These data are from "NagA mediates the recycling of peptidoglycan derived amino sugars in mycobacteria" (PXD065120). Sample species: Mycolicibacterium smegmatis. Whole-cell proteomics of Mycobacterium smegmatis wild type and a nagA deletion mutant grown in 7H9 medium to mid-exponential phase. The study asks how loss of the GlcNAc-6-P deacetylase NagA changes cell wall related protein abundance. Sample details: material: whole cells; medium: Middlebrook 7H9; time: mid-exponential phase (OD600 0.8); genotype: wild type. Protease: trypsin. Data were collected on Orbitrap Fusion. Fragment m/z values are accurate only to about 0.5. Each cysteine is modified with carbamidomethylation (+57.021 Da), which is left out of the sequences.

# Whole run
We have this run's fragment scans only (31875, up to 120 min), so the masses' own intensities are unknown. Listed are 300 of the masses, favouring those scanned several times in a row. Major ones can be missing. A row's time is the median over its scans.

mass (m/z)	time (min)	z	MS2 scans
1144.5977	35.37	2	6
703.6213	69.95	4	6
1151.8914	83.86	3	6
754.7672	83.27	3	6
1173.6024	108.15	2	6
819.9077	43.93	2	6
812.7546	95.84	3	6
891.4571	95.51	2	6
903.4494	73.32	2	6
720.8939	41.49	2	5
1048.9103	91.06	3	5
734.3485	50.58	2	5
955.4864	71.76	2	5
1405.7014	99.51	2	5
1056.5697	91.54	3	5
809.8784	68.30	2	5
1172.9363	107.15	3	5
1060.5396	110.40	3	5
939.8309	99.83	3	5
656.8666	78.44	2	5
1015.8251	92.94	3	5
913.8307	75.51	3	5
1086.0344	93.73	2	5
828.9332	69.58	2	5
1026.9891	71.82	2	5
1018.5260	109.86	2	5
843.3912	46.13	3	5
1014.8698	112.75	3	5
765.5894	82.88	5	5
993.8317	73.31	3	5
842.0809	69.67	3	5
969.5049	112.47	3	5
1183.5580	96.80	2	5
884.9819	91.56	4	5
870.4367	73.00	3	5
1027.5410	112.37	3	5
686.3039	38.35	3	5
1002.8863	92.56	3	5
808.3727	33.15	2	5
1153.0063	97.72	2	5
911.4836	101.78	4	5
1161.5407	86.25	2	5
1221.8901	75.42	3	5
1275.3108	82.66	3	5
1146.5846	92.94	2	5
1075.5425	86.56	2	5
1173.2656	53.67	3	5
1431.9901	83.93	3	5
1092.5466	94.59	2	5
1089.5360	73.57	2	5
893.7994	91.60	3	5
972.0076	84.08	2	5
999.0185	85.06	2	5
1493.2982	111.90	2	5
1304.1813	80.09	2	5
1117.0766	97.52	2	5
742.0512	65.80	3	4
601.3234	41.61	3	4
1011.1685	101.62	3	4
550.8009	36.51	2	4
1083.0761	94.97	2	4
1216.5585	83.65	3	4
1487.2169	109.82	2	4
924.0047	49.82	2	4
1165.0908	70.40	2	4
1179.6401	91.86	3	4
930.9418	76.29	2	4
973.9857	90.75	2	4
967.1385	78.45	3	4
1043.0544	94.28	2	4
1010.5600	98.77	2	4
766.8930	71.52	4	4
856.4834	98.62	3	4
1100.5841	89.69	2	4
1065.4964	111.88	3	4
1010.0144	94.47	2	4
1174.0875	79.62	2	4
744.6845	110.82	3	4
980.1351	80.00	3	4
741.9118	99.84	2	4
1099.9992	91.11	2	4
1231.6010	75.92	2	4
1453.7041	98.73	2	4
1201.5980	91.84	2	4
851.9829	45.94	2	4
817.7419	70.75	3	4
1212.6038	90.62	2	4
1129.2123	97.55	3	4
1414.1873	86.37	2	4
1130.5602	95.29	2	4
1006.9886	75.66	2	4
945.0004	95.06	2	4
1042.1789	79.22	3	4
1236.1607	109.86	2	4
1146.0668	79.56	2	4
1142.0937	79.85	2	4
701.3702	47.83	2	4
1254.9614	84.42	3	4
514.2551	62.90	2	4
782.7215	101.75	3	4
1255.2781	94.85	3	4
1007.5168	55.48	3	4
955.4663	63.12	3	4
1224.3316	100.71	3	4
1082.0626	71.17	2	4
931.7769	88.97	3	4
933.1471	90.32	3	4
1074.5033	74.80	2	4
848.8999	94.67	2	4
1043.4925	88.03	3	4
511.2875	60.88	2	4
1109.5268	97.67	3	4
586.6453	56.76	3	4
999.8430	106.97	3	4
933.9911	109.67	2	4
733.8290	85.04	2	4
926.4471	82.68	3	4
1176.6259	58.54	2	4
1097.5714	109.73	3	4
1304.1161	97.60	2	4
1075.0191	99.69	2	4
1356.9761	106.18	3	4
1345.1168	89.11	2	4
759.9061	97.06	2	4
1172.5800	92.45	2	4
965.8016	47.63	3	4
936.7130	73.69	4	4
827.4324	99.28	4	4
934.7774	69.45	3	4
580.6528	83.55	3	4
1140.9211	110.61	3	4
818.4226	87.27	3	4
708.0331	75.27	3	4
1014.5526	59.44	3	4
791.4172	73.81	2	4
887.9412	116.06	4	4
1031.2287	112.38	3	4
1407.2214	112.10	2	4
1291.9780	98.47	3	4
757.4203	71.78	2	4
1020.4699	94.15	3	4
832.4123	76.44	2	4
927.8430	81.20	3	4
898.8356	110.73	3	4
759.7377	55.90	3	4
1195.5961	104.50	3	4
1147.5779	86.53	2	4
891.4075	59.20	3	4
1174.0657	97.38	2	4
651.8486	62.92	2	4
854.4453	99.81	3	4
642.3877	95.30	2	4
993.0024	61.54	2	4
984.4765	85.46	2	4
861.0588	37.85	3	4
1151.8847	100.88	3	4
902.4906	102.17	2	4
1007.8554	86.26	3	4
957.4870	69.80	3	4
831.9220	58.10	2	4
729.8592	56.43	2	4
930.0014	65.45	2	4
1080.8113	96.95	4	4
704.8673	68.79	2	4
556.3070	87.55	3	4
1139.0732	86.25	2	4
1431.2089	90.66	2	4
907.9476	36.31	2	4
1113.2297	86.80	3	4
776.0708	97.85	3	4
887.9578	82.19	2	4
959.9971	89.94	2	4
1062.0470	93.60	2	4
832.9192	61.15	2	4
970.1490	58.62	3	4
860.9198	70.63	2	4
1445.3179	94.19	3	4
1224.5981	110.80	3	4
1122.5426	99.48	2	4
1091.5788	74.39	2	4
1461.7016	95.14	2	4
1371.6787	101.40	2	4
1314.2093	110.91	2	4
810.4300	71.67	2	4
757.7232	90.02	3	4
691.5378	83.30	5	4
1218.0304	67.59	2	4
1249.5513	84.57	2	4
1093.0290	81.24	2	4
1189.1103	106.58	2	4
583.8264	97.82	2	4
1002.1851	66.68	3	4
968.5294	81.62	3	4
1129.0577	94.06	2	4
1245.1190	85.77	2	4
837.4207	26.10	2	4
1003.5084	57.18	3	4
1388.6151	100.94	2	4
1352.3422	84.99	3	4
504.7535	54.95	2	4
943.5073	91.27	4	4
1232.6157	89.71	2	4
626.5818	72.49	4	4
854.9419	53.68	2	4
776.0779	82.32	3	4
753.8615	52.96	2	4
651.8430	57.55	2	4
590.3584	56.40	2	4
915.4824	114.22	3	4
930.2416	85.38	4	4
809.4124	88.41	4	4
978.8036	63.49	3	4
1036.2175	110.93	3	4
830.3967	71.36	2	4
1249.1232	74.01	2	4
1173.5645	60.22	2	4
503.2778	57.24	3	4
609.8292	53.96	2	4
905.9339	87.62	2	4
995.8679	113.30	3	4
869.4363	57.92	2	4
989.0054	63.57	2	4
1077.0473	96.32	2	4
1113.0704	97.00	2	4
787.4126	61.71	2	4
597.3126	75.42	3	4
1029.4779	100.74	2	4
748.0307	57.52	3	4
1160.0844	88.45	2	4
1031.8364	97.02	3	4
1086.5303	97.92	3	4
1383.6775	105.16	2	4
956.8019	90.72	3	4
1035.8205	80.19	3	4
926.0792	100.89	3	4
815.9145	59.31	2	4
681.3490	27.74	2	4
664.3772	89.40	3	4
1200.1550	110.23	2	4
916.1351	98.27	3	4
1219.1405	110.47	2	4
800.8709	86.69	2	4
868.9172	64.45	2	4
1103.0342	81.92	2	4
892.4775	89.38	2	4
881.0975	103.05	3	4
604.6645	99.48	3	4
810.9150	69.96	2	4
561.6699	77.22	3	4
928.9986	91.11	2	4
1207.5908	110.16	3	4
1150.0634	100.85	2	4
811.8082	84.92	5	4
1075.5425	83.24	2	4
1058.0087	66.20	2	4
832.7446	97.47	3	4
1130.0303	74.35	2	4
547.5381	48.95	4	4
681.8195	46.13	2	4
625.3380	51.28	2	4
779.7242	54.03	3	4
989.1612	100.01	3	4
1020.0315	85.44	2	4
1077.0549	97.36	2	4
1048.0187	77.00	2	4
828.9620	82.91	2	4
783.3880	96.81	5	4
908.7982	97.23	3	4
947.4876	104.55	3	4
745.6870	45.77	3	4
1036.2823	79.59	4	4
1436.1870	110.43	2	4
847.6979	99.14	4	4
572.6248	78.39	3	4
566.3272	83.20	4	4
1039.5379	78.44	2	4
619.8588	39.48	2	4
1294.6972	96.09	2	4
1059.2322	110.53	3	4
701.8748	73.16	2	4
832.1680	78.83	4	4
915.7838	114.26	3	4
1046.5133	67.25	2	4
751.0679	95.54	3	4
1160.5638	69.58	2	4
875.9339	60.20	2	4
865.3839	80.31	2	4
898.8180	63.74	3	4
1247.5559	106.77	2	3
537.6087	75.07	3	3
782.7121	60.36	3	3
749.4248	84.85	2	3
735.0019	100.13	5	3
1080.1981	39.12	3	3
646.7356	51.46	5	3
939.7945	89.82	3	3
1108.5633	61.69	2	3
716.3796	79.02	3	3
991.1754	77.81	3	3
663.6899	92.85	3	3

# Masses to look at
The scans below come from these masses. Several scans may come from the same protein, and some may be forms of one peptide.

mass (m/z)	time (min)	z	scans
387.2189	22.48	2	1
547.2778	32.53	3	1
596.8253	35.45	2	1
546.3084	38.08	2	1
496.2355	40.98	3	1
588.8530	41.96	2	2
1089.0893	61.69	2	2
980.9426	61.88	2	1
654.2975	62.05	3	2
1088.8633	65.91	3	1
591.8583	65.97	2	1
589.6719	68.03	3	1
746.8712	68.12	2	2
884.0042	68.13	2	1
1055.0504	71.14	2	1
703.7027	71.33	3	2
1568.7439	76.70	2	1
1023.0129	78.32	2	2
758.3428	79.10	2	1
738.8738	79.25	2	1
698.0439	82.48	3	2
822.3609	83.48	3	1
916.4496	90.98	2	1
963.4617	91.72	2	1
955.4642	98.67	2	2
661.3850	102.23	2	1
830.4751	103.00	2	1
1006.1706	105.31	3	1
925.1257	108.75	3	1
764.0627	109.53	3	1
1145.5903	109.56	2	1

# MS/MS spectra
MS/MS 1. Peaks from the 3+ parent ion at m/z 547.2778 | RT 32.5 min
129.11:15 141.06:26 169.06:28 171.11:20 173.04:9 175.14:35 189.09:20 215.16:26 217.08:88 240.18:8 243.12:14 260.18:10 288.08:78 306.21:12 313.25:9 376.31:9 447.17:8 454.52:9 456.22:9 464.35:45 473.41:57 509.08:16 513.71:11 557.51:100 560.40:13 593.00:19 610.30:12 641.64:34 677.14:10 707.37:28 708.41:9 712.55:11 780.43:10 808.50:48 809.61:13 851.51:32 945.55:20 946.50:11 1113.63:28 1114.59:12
Hits:
1) TDAAPAPAHTFSQGIR [99%]
Protein: Endoribonuclease L-PSP, putative (MSMEG_3782, A0QYT8)
Explained peaks: y1 (175.14); y5 (560.40); y6 (707.37); y7 (808.50); y8 (945.55); y9++ (509.08); y10 (1113.63); y10++ (557.51); y11++ (593.00); y12++ (641.64); y14++ (712.55); y15+++ (513.71); b2 (217.08); b3 (288.08); b5 (456.22); y8-H2O++ (464.35); a2 (189.09); a3 (260.18); y4 or y8++ (473.41); y13++ or b14++ (677.14); y6 iso1 (708.41); y7 iso1 (809.61); y8 iso1 (946.50); y10 iso1 (1114.59)

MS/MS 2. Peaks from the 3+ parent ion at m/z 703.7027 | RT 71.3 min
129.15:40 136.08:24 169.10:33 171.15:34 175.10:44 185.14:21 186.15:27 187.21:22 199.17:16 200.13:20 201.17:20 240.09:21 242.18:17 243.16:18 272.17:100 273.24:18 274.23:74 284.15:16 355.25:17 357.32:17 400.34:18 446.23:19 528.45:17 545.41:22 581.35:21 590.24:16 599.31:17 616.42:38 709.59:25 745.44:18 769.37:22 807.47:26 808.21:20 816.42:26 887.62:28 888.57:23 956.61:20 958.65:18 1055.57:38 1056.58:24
Hits:
1) AQTGVAAVAVADPAAAEAVGDVR [99%]
Protein: 1-deoxy-D-xylulose 5-phosphate reductoisomerase (dxr, A0QVH7)
Explained peaks: y1 (175.10); y2 (274.23); y4 (446.23); y5 (545.41); y6 (616.42); y7 (745.44); y8 (816.42); y9 (887.62); y10 (958.65); y11 (1055.57); b2 (200.13); b7 (599.31); b9 (769.37); b3-NH3 (284.15); b7-H2O (581.35); y11 iso1 (1056.58)

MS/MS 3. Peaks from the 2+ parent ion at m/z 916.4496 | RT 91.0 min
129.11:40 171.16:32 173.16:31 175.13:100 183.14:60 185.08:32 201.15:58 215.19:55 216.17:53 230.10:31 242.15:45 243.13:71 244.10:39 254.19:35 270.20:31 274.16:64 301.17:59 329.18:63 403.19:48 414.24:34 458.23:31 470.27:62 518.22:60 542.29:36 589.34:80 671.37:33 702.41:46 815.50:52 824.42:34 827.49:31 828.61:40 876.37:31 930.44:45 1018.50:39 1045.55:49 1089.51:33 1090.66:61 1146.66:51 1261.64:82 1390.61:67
Hits:
1) ISAGIEDTDDLLADVER [99%]
Protein: Cys/Met metabolism pyridoxal-phosphate-dependent enzyme (MSMEI_2334, I7FZX1)
Explained peaks: y1 (175.13); y3 (403.19); y4 (518.22); y5 (589.34); y6 (702.41); y7 (815.50); y8 (930.44); y9 (1045.55); y10 (1146.66); y11 (1261.64); y12 (1390.61); b2 (201.15); b4 (329.18); b2-H2O (183.14); b3-H2O (254.19); a2 (173.16); a4 (301.17)

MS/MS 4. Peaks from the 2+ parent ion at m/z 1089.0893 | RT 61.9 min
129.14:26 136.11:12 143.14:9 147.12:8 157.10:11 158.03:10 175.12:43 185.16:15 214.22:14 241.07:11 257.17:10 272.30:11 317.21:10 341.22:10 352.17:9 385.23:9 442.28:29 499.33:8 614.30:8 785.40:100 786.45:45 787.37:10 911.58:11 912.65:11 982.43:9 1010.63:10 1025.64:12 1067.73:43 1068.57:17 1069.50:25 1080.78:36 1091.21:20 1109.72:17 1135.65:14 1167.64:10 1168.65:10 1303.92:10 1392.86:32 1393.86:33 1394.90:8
Hits:
1) ALTRPGTTLVVPADGYYQVR [90%]
Protein: Cys/Met metabolism pyridoxal-phosphate-dependent enzyme (MSMEI_2334, I7FZX1)
Explained peaks: y1 (175.12); y6 (785.40); y9 (1068.57); y10 (1167.64); b2 (185.16); b4 (442.28); b9 (911.58); b10 (1010.63); b11 (1109.72); b14 (1392.86); y2-NH3 (257.17); y3-NH3 (385.23); y1-H2O or a2 (157.10); Y immonium (136.11); y6 iso1 (786.45); b14 iso1 (1393.86)

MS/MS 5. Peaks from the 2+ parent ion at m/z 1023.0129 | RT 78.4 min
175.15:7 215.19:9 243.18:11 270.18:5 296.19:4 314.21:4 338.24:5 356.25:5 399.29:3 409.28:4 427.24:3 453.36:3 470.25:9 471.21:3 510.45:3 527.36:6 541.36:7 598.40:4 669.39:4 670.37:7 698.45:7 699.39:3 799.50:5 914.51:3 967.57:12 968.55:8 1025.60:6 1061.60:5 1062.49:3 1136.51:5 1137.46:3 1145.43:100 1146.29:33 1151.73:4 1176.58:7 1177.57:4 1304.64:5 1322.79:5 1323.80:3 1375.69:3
Hits:
1) DPTVTVLIEDGHTYDTLR [60%]
2) QFFDGGFVQQHIVHATGR selected as M+1 [10%]
More than one peptide fits the precursor and some of the fragments.
Protein: Pyridoxamine 5'-phosphate oxidase family protein (MSMEG_0048, A0QNH8), if the peptide is right
Explained peaks (best match): y1 (175.15); b3 (314.21); y2-H2O (270.18); b3-H2O (296.19); a7 (698.45)

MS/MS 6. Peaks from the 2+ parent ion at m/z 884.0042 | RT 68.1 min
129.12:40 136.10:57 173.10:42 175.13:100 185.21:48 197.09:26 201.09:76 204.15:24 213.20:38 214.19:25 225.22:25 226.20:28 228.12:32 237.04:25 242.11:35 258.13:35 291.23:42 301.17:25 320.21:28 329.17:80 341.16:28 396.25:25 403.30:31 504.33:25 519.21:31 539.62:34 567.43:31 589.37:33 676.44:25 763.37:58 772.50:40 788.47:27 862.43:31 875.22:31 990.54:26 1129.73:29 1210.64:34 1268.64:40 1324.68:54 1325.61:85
Hits:
1) KPVLEAAVAAQAVLDSGK [90%]
Protein: Ribosome-binding ATPase YchF (ychF, A0R2T0)
Explained peaks: y2 (204.15); y3 (291.23); y5 (519.21); y12 (1129.73); b2 (226.20); b5 (567.43); y1-H2O (129.12); precursor-H2O++ (875.22)

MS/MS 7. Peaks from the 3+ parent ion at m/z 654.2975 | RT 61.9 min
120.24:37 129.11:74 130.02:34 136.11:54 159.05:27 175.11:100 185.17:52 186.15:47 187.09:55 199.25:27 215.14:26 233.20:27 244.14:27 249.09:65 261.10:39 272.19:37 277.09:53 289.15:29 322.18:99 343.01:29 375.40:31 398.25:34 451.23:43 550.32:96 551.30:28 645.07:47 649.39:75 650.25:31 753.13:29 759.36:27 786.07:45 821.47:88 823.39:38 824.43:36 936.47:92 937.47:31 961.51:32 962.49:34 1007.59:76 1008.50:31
Hits:
1) MEGKDYVMADGDVVEFR [99%]
Protein: Ribosome-binding ATPase YchF (ychF, A0R2T0)
Explained peaks: y1 (175.11); y2 (322.18); y3 (451.23); y4 (550.32); y5 (649.39); y7 (821.47); y8 (936.47); y9 (1007.59); b2 (261.10); b7 (823.39); a2 (233.20); F immonium (120.24); Y immonium (136.11); y4 iso1 (551.30); y5 iso1 (650.25); y8 iso1 (937.47); y9 iso1 (1008.50)

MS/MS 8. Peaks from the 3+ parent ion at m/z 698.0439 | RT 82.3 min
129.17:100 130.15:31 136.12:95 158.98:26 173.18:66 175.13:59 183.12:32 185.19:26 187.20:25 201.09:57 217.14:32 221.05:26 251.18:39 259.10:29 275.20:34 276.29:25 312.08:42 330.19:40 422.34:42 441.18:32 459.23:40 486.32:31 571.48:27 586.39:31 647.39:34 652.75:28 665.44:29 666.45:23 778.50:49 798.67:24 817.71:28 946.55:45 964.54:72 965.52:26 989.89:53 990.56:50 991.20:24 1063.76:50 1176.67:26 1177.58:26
Hits:
1) LSEEAEEKLVSVINEFKK [99%]
Protein: ATP synthase subunit alpha (atpA, A0R202)
Explained peaks: y2 (275.20); y3 (422.34); y5 (665.44); y6 (778.50); y8 (964.54); y9 (1063.76); y10 (1176.67); y11++ (652.75); y14++ (817.71); y16++ (946.55); y17++ (989.89); b2 (201.09); b3 (330.19); b4 (459.23); y1-H2O (129.17); b2-H2O (183.12); b4-H2O (441.18); a2 (173.18); y8 iso1 (965.52)

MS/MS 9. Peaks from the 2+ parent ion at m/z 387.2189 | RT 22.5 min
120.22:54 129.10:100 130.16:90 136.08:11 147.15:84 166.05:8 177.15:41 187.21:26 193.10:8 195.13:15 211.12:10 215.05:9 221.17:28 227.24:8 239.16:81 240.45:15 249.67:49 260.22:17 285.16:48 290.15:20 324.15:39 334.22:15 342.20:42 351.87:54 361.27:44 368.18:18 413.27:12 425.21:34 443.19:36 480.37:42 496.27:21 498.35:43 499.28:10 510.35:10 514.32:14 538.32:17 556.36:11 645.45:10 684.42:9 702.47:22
Hits:
1) AGFHTLK [99%]
Protein: Ribosome-binding ATPase YchF (ychF, A0R2T0)
Explained peaks: y1 (147.15); y2 (260.22); y3 (361.27); y4 (498.35); y4++ (249.67); y5 (645.45); y6 (702.47); y6++ (351.87); b2 (129.10); b4 (413.27); b5 (514.32); y6-H2O (684.42); b5-H2O (496.27); F immonium (120.22); y4 iso1 (499.28)

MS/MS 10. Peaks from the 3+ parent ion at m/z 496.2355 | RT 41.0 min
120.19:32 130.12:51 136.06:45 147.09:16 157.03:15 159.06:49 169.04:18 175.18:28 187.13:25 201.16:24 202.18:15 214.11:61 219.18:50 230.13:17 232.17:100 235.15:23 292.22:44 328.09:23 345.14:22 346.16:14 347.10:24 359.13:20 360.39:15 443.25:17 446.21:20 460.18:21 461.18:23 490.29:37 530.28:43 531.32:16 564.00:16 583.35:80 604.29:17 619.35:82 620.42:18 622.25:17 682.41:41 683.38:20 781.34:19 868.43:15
Hits:
1) VFNDDDVVHVDGR [99%]
Protein: Ribosome-binding ATPase YchF (ychF, A0R2T0)
Explained peaks: y1 (175.18); y2 (232.17); y3 (347.10); y4 (446.21); y5 (583.35); y5++ (292.22); y6 (682.41); y7 (781.34); y10++ (564.00); y2-H2O (214.11); b11-H2O++ (619.35); a2 (219.18); precursor-H2O+++ (490.29); F immonium (120.19); y6 iso1 (683.38)

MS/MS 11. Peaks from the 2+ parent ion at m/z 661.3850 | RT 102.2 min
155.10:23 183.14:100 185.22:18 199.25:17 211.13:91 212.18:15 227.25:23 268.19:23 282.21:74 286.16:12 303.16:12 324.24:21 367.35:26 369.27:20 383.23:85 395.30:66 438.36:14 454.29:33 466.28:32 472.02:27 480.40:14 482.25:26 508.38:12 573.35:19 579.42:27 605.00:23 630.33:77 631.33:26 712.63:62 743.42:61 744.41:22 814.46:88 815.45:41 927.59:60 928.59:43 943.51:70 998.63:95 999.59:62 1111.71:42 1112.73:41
Hits:
1) LPIALALGWPDR [99%]
Protein: 1-deoxy-D-xylulose 5-phosphate reductoisomerase (dxr, A0QVH7)
Explained peaks: y4 (573.35); y5 (630.33); y6 (743.42); y7 (814.46); y8 (927.59); y9 (998.63); y10 (1111.71); y11++ (605.00); b2 (211.13); b3 (324.24); b4 (395.30); b5 (508.38); b6 (579.42); y3-H2O (369.27); a2 (183.14); a4 (367.35); a5 (480.40); y5 iso1 (631.33); y6 iso1 (744.41); y7 iso1 (815.45); y8 iso1 (928.59); y9 iso1 (999.59)

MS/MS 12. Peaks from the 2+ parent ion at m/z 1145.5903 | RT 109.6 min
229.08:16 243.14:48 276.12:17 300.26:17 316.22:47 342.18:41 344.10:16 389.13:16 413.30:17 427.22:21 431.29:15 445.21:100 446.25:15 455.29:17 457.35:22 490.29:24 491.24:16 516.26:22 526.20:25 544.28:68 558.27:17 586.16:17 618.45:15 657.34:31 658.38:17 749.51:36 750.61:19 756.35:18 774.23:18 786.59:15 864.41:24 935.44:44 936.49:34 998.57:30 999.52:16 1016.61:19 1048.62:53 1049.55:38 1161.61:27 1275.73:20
Hits:
1) SDIEVIETELILADMQTLEK [99%]
Protein: Ribosome-binding ATPase YchF (ychF, A0R2T0)
Explained peaks: y2 (276.12); y3 (389.13); y4 (490.29); y5 (618.45); y6 (749.51); y7 (864.41); y8 (935.44); y9 (1048.62); y10 (1161.61); b3 (316.22); b4 (445.21); b5 (544.28); b6 (657.34); b7 (786.59); b9 (1016.61); b4-H2O (427.22); b5-H2O (526.20); b9-H2O (998.57); a5 (516.26); b4 iso1 (446.25); b6 iso1 (658.38); y6 iso1 (750.61); b9-H2O iso1 (999.52); y9 iso1 (1049.55)

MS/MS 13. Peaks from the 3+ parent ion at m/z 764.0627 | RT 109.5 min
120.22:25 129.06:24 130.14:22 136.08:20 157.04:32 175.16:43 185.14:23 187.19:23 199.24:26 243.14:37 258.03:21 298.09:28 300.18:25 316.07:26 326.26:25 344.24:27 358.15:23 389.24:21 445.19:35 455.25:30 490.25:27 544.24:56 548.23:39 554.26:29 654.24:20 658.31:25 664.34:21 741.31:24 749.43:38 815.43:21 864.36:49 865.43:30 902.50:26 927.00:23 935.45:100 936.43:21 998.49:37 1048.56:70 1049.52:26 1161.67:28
Same neutral mass as scan 12, at another charge and at about the same time. Recurring here: scan 12's b5, y3, y4, y6, y7, y8, y9 and y10.
Hits:
1) SDIEVIETELILADMQTLEK [99%]
Protein: Ribosome-binding ATPase YchF (ychF, A0R2T0)
Explained peaks: y3 (389.24); y4 (490.25); y6 (749.43); y7 (864.36); y8 (935.45); y9 (1048.56); y10 (1161.67); b3 (316.07); b4 (445.19); b5 (544.24); y1-H2O (129.06); b2-H2O (185.14); b3-H2O (298.09); b9-H2O (998.49); a2 (175.16); y7 iso1 (865.43); y8 iso1 (936.43); y9 iso1 (1049.52)

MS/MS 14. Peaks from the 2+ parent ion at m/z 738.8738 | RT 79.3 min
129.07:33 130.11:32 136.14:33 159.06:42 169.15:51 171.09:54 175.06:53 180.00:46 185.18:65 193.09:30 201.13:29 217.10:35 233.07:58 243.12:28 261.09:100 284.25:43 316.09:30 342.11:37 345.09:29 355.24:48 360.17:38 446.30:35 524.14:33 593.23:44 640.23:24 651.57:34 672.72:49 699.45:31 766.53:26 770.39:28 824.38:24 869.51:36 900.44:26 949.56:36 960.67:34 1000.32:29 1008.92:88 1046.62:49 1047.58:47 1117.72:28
Hits:
1) EMVAPADAVFLDAK [90%]
Protein: Ribosome-binding ATPase YchF (ychF, A0R2T0)
Explained peaks: y4 (446.30); y5 (593.23); y9 (949.56); y10 (1046.62); y10++ (524.14); y11 (1117.72); b2 (261.09); b3 (360.17); y1-H2O (129.07); y2-NH3 (201.13); b2-H2O (243.12); b3-H2O (342.11); a2 (233.07)

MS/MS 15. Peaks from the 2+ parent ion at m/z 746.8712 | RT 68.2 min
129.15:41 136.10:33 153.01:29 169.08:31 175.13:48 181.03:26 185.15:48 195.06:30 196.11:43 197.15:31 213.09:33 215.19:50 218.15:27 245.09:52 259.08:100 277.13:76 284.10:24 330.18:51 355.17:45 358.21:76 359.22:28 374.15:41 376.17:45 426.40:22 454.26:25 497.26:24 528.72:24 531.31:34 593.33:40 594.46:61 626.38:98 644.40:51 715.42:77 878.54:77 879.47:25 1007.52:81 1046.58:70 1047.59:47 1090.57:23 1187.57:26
Relative to scan 14, this peptide measures about 15.99 Da heavier. Shared peaks include that scan's y5 and y10. Shifted by that mass: scan 14's b2 to 277.13, b3 to 376.17.
Hits:
1) EM[Oxidation]VAPADAVFLDAK [99%]
Protein: Ribosome-binding ATPase YchF (ychF, A0R2T0)
Explained peaks: y2 (218.15); y5 (593.33); y8 (878.54); y10 (1046.58); b2 (277.13); b3 (376.17); y1-H2O (129.15); b2-H2O (259.08); b3-H2O (358.21); y8 iso1 (879.47)

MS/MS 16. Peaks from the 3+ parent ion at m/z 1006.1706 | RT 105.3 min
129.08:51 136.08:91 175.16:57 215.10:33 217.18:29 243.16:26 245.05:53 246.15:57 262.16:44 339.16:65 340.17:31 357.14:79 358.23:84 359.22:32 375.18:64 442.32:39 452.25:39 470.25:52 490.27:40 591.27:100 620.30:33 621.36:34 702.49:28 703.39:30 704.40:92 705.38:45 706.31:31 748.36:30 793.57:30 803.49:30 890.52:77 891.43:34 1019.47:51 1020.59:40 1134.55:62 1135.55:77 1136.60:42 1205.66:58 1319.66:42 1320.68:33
Hits:
1) ELNLMTTKPFLYVFNADESVLTDEAR [99%]
Protein: Ribosome-binding ATPase YchF (ychF, A0R2T0)
Explained peaks: y1 (175.16); y2 (246.15); y3 (375.18); y4 (490.27); y5 (591.27); y6 (704.40); y7 (803.49); y8 (890.52); y9 (1019.47); y10 (1134.55); y11 (1205.66); y12 (1319.66); b2 (243.16); b3 (357.14); b4 (470.25); b6 (702.49); b3-H2O (339.16); b4-H2O (452.25); a2 (215.10); Y immonium (136.08); y6 iso1 (705.38); y8 iso1 (891.43); y9 iso1 (1020.59); y12 iso1 (1320.68)

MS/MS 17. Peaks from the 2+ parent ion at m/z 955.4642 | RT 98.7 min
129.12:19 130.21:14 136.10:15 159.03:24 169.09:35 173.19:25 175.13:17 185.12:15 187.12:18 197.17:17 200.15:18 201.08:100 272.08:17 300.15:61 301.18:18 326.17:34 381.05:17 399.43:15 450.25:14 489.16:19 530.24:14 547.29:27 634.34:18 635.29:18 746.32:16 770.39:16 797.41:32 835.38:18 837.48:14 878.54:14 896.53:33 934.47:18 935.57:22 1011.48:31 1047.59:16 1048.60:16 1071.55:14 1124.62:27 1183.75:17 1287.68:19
Hits:
1) AEVVSFDDLVEAGSMAAAK [90%]
Protein: Ribosome-binding ATPase YchF (ychF, A0R2T0)
Explained peaks: y7 (635.29); y10 (934.47); y11 (1047.59); b2 (201.08); b3 (300.15); y1-H2O (129.12); y2-H2O (200.15); a2 (173.19); a3 or y3-NH3 (272.08); y9 or a8 (835.38)

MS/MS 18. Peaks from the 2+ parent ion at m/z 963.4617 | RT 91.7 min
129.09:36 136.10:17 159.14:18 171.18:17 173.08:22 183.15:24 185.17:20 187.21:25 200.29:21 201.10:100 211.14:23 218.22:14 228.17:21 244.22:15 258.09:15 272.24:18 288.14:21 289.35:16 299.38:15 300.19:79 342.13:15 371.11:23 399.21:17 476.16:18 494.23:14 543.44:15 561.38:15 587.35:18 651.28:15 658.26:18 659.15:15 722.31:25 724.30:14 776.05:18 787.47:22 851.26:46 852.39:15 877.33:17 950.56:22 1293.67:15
Relative to scan 17, this peptide measures about 15.99 Da heavier. Recurring here: that scan's b2 and b3. Moved by the same mass: scan 17's y7 to 651.28, y10 to 950.56.
Hits:
1) AEVVSFDDLVEAGSM[Oxidation]AAAK [99%]
Protein: Ribosome-binding ATPase YchF (ychF, A0R2T0)
Explained peaks: y2 (218.22); y7 (651.28); y8 (722.31); y9 (851.26); y10 (950.56); y13 (1293.67); b2 (201.10); b3 (300.19); b4 (399.21); y1-H2O (129.09); y4-H2O (342.13); b2-H2O (183.15); a2 (173.08); a3 or y3-NH3 (272.24); y9 iso1 (852.39)

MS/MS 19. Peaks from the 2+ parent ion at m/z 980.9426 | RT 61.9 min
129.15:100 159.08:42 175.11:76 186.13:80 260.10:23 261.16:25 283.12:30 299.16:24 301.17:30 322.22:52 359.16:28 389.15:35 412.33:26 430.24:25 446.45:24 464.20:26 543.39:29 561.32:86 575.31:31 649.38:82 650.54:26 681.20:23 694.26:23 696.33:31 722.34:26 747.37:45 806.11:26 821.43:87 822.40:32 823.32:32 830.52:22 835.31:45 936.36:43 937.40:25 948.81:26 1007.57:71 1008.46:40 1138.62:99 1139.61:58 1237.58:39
The same neutral mass as scan 7, in a different charge state and at about the same time. Shared peaks include scan 7's b2, y1, y2, y5, y7, y8 and y9.
Hits:
1) MEGKDYVMADGDVVEFR [99%]
Protein: Ribosome-binding ATPase YchF (ychF, A0R2T0)
Explained peaks: y1 (175.11); y2 (322.22); y5 (649.38); y7 (821.43); y8 (936.36); y9 (1007.57); y10 (1138.62); y11 (1237.58); b2 (261.16); b5 (561.32); a6 (696.33); y5 iso1 (650.54); y7 iso1 (822.40); y9 iso1 (1008.46); y10 iso1 (1139.61)

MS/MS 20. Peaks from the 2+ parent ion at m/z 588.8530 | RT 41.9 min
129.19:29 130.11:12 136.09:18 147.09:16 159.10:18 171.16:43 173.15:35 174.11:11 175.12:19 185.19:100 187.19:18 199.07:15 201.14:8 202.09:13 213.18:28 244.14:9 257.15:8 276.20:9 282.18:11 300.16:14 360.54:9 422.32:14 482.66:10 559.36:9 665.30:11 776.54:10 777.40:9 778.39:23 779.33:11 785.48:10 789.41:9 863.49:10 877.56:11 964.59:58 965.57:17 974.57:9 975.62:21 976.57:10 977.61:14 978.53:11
Relative to scan 8, this peptide measures about 915.42 Da lighter. Shared peaks include scan 8's y3, y5, y6 and y8.
Hits:
1) LVSVINEFKK [99%]
Protein: ATP synthase subunit alpha (atpA, A0R202)
Explained peaks: y1 (147.09); y3 (422.32); y5 (665.30); y6 (778.39); y7 (877.56); y8 (964.59); b2 (213.18); b3 (300.16); y2-H2O (257.15); b3-H2O (282.18); a2 (185.19); y6 iso1 (779.33); y8 iso1 (965.57)

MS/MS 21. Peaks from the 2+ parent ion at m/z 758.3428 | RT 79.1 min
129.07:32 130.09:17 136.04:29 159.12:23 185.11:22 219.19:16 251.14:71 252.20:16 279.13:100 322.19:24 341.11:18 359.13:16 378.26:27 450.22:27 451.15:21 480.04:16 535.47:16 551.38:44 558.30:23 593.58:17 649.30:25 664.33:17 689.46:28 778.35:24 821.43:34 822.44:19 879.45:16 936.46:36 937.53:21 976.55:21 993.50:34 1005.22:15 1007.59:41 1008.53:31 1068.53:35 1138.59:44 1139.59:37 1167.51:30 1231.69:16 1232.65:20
Compared with scan 19, the neutral mass is about 445.20 Da lighter. Shared peaks include that scan's y2, y5, y7, y8, y9 and y10.
Hits:
1) DYVMADGDVVEFR [99%]
Protein: Ribosome-binding ATPase YchF (ychF, A0R2T0)
Explained peaks: y2 (322.19); y5 (649.30); y7 (821.43); y8 (936.46); y9 (1007.59); y10 (1138.59); b2 (279.13); b3 (378.26); a2 (251.14); Y immonium (136.04); y7 iso1 (822.44); y8 iso1 (937.53); y9 iso1 (1008.53); y10 iso1 (1139.59)

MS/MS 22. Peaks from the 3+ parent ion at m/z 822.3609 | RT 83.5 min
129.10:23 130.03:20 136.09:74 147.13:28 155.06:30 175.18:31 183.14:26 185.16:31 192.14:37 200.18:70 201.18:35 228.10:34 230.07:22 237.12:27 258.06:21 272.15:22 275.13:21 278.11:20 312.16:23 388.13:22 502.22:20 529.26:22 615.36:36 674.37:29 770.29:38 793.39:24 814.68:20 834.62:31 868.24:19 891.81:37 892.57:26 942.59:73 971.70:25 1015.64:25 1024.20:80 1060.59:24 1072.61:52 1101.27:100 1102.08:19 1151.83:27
Hits:
1) YTGPYTDEMRPFVDQMMNNR [99%]
Protein: Pyridoxamine 5'-phosphate oxidase family protein (MSMEG_0048, A0QNH8)
Explained peaks: y1 (175.18); y6 (793.39); y13++ (834.62); y14++ (891.81); y15++ (942.59); y16++ (1024.20); y17++ (1072.61); y18++ (1101.27); y19++ (1151.83); y2-NH3 (272.15); a2 (237.12); Y immonium (136.09)

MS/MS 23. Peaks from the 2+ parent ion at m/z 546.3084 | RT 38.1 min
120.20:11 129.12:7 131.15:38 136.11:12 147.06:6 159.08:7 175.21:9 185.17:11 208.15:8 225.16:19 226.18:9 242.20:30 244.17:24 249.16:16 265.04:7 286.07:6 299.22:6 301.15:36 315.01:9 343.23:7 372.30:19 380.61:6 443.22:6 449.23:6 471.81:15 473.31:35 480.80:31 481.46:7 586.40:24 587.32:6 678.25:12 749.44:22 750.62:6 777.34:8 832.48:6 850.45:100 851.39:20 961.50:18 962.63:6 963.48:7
Hits:
1) LQTYLTAGPK [99%]
Protein: Ribosome-binding ATPase YchF (ychF, A0R2T0)
Explained peaks: y1 (147.06); y2 (244.17); y3 (301.15); y4 (372.30); y5 (473.31); y6 (586.40); y7 (749.44); y8 (850.45); b2 (242.20); b3 (343.23); y1-H2O (129.12); y8-H2O (832.48); y9-NH3 (961.50); y9-H2O++ (480.80); b2-NH3 (225.16); Y immonium (136.11); y6 iso1 (587.32); y7 iso1 (750.62); y8 iso1 (851.39); y9-NH3 iso1 (962.63)

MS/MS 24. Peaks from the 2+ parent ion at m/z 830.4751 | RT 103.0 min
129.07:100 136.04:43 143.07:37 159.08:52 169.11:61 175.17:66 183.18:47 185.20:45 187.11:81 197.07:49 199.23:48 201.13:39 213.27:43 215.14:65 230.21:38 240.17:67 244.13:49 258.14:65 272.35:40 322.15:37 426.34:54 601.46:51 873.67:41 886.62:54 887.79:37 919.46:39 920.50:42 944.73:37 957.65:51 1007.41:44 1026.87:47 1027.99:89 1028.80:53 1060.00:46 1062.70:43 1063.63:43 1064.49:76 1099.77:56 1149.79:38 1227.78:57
Hits:
1) TLFAGAAAAGIDVTLLR [99%]
Protein: Ribosome-binding ATPase YchF (ychF, A0R2T0)
Explained peaks: y1 (175.17); y5 (601.46); y8 (886.62); y9 (957.65); y11 (1099.77); y13 (1227.78); b2 (215.14); b11 (944.73); a2 (187.11); y8 iso1 (887.79)

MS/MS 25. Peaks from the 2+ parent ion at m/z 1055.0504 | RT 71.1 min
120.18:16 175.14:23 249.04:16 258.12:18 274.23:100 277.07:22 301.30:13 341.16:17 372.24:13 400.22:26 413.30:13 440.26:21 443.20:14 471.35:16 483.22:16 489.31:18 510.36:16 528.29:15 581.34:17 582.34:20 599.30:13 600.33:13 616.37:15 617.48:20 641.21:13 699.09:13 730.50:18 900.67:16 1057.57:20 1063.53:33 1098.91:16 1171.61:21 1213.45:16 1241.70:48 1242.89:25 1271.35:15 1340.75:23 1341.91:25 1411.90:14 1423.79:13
The same neutral mass as scan 2, at another charge and at about the same time. Recurring here: scan 2's b7, y1, y2 and y6.
Hits:
1) AQTGVAAVAVADPAAAEAVGDVR [90%]
Protein: 1-deoxy-D-xylulose 5-phosphate reductoisomerase (dxr, A0QVH7)
Explained peaks: y1 (175.14); y2 (274.23); y6 (616.37); y13 (1241.70); y14 (1340.75); y15 (1411.90); b3 (301.30); b6 (528.29); b7 (599.30); y3-NH3 (372.24); b4-NH3 (341.16); b5-NH3 (440.26); b6-H2O (510.36); b7-H2O (581.34); b7-NH3 (582.34); y13 iso1 (1242.89)

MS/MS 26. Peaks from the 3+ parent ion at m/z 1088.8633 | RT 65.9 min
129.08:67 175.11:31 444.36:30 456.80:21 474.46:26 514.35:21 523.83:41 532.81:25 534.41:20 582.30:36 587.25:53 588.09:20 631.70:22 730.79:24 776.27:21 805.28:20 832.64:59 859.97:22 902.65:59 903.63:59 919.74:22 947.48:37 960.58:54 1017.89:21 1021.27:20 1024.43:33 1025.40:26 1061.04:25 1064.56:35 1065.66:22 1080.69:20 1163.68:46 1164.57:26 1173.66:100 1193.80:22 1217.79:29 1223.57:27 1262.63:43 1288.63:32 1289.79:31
Hits:
1) KGFQASDGSSVVVSENAEALDPEDLEKESVK [90%]
Protein: ATP synthase subunit alpha (atpA, A0R202)
Explained peaks: y8 (947.48); y10 (1173.66); y11 (1288.63); b11 (1064.56); b11++ (532.81); b12 (1163.68); b12++ (582.30); b13 (1262.63); b13++ (631.70); y1-H2O (129.08); b5-H2O (514.35); b4-NH3 or y4-H2O (444.36); y8++ or b10-H2O++ (474.46); y7 or b17++ (832.64); b11 iso1 (1065.66); b12 iso1 (1164.57); y11 iso1 (1289.79)

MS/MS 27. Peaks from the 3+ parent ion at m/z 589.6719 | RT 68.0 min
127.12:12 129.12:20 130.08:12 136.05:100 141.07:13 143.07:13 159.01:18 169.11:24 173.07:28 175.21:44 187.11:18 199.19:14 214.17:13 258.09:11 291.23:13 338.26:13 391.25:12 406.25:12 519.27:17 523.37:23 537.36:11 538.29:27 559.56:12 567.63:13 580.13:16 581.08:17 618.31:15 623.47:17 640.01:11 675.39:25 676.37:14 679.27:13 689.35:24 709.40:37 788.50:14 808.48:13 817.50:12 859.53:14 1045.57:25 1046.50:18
Hits:
1) KPVLEAAVAAQAVLDSGK [99%]
Protein: Ribosome-binding ATPase YchF (ychF, A0R2T0)
Explained peaks: y3 (291.23); y4 (406.25); y5 (519.27); y6 (618.31); y7 (689.35); y8 (817.50); b7 (709.40); b8 (808.48); y1-H2O (129.12); y2-NH3 (187.11)

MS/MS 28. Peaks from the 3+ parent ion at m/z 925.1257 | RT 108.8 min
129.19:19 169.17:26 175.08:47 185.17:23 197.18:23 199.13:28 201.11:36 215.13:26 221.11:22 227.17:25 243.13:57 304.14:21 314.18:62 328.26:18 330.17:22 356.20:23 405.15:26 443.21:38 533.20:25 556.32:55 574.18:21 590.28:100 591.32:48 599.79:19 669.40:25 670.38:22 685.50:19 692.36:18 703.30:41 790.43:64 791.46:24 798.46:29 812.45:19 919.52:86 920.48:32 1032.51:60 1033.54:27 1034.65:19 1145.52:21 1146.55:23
Hits:
1) IEAELLELDDESAAELLESIGQTER [99%]
Protein: Ribosome-binding ATPase YchF (ychF, A0R2T0)
Explained peaks: y1 (175.08); y2 (304.14); y3 (405.15); y4 (533.20); y5 (590.28); y6 (703.30); y7 (790.43); y8 (919.52); y9 (1032.51); y10 (1145.52); b2 (243.13); b3 (314.18); b4 (443.21); b5 (556.32); b6 (669.40); b7 (798.46); a2 (215.13); y5 iso1 (591.32); y7 iso1 (791.46); y8 iso1 (920.48); y9 iso1 (1033.54)

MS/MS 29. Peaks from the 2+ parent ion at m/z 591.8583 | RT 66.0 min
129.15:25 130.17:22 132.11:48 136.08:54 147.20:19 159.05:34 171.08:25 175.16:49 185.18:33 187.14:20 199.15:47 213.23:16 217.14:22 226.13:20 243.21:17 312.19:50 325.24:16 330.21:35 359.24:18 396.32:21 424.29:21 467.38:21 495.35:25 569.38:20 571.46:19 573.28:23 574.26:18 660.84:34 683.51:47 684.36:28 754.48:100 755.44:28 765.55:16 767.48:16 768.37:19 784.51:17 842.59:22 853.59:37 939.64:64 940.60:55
Hits:
1) ESLVAGGPLVLK [99%]
Protein: 1-deoxy-D-xylulose 5-phosphate reductoisomerase (dxr, A0QVH7)
Explained peaks: y1 (147.20); y3 (359.24); y5 (569.38); y7 (683.51); y8 (754.48); y9 (853.59); b2 (217.14); b3 (330.21); y1-H2O (129.15); y2-NH3 (243.21); b2-H2O (199.15); b3-H2O (312.19); y8 iso1 (755.44)

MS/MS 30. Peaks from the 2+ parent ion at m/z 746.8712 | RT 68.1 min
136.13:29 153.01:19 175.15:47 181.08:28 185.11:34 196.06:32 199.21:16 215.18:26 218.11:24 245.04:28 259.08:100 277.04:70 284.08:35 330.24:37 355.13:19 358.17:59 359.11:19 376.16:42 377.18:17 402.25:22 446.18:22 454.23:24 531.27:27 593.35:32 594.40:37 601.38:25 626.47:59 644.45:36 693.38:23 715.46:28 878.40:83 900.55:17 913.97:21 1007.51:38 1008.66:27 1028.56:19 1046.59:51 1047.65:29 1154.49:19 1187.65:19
The same precursor as scan 15 and at about the same time. Recurring here: that scan's b2, b3, y2, y5, y8 and y10.
Hits:
1) EM[Oxidation]VAPADAVFLDAK [99%]
Protein: Ribosome-binding ATPase YchF (ychF, A0R2T0)
Explained peaks: y2 (218.11); y4 (446.18); y5 (593.35); y8 (878.40); y10 (1046.59); b2 (277.04); b3 (376.16); b9 (900.55); y10-H2O (1028.56); b2-H2O (259.08); b3-H2O (358.17); b3-H2O iso1 (359.11); y10 iso1 (1047.65)

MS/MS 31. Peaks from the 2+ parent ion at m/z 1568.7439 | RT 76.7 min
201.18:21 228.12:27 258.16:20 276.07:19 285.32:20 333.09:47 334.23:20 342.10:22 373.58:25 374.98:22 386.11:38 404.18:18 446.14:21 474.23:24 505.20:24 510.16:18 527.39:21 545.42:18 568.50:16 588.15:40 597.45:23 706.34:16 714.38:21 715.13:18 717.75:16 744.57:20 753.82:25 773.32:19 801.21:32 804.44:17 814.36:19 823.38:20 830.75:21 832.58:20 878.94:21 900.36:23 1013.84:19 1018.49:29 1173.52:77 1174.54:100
Hits:
1) GFQASDGSSVVVSENAEALDPEDLEKESVK [60%]
Protein: ATP synthase subunit alpha (atpA, A0R202), if the peptide is right
Explained peaks: y7 (832.58); y10 (1173.52); b4 (404.18); y2-H2O (228.12); y7-H2O (814.36); b4-H2O (386.11); b5-NH3 (474.23); b6-H2O (588.15); b11-NH3 (1018.49); y3 or b3 (333.09)

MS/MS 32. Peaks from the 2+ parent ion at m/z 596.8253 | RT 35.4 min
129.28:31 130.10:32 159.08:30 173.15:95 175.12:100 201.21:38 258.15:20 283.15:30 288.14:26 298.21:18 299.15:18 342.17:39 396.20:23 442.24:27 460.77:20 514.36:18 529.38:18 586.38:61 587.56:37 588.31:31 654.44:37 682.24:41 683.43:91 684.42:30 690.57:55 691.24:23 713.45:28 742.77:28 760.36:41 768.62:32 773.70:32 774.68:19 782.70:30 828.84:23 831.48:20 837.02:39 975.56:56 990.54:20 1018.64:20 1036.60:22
Hits:
1) SLGSAGLRFER [99%]
Protein: Cys/Met metabolism pyridoxal-phosphate-dependent enzyme (MSMEI_2334, I7FZX1)
Explained peaks: y1 (175.12); b2 (201.21); b3 (258.15); b7 (586.38); b10 (1018.64); y7-NH3 (831.48); a2 (173.15); a10 (990.54); precursor-H2O++ (588.31)

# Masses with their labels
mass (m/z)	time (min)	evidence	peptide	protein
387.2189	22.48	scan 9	AGFHTLK	ychF
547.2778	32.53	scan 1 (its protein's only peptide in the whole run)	TDAAPAPAHTFSQGIR	Endoribonuclease L-PSP, putative (A0QYT8) (rests on one peptide)
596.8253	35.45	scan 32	SLGSAGLRFER	Cys/Met metabolism pyridoxal-phosphate-dependent enzyme (I7FZX1)
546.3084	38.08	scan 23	LQTYLTAGPK	ychF
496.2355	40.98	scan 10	VFNDDDVVHVDGR	ychF
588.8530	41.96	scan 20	LVSVINEFKK	atpA
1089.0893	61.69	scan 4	ALTRPGTTLVVPADGYYQVR	Cys/Met metabolism pyridoxal-phosphate-dependent enzyme (I7FZX1)
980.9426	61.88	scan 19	MEGKDYVMADGDVVEFR	ychF
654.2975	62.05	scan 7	MEGKDYVMADGDVVEFR	ychF
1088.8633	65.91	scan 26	KGFQASDGSSVVVSENAEALDPEDLEKESVK	atpA
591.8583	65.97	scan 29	ESLVAGGPLVLK	dxr
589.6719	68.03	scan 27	KPVLEAAVAAQAVLDSGK	ychF
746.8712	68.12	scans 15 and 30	EM[Oxidation]VAPADAVFLDAK	ychF
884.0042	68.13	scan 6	KPVLEAAVAAQAVLDSGK	ychF
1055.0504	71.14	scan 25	AQTGVAAVAVADPAAAEAVGDVR	dxr
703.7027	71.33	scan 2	AQTGVAAVAVADPAAAEAVGDVR	dxr
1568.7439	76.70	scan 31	GFQASDGSSVVVSENAEALDPEDLEKESVK (uncertain)	atpA, if the peptide is right
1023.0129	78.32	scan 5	DPTVTVLIEDGHTYDTLR (uncertain)	Pyridoxamine 5'-phosphate oxidase family protein (A0QNH8), if the peptide is right
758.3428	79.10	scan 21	DYVMADGDVVEFR	ychF
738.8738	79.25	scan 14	EMVAPADAVFLDAK	ychF
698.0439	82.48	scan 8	LSEEAEEKLVSVINEFKK	atpA
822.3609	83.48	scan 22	YTGPYTDEMRPFVDQMMNNR	Pyridoxamine 5'-phosphate oxidase family protein (A0QNH8)
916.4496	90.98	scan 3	ISAGIEDTDDLLADVER	Cys/Met metabolism pyridoxal-phosphate-dependent enzyme (I7FZX1)
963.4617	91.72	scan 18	AEVVSFDDLVEAGSM[Oxidation]AAAK	ychF
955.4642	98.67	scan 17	AEVVSFDDLVEAGSMAAAK	ychF
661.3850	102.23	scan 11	LPIALALGWPDR	dxr
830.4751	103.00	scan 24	TLFAGAAAAGIDVTLLR	ychF
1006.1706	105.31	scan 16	ELNLMTTKPFLYVFNADESVLTDEAR	ychF
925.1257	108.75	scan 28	IEAELLELDDESAAELLESIGQTER	ychF
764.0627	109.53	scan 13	SDIEVIETELILADMQTLEK	ychF
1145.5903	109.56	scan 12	SDIEVIETELILADMQTLEK	ychF

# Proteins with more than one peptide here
- Scans 2, 11, 25 and 29: 3 peptides of 1-deoxy-D-xylulose 5-phosphate reductoisomerase (dxr, A0QVH7). These scans cover residues 59-81, 129-140 and 269-280 of its 398 residues.
- Scans 3, 4 and 32: 3 peptides of Cys/Met metabolism pyridoxal-phosphate-dependent enzyme (MSMEI_2334, I7FZX1). These scans cover residues 88-107, 242-252 and 348-364 of its 369 residues.
- Scans 6, 7, 9, 10, 12, 13, 14, 15, 16, 17, 18, 19, 21, 23, 24, 27, 28 and 30: 12 peptides of Ribosome-binding ATPase YchF (ychF, A0R2T0). These scans cover residues 106-118, 123-142, 158-218, 224-262, 270-286, 317-335 and 342-358 of its 368 residues.
- Scans 8, 20 and 26: 3 peptides of ATP synthase subunit alpha (atpA, A0R202). These scans cover residues 492-539 of its 548 residues. Scan 31 may belong here too.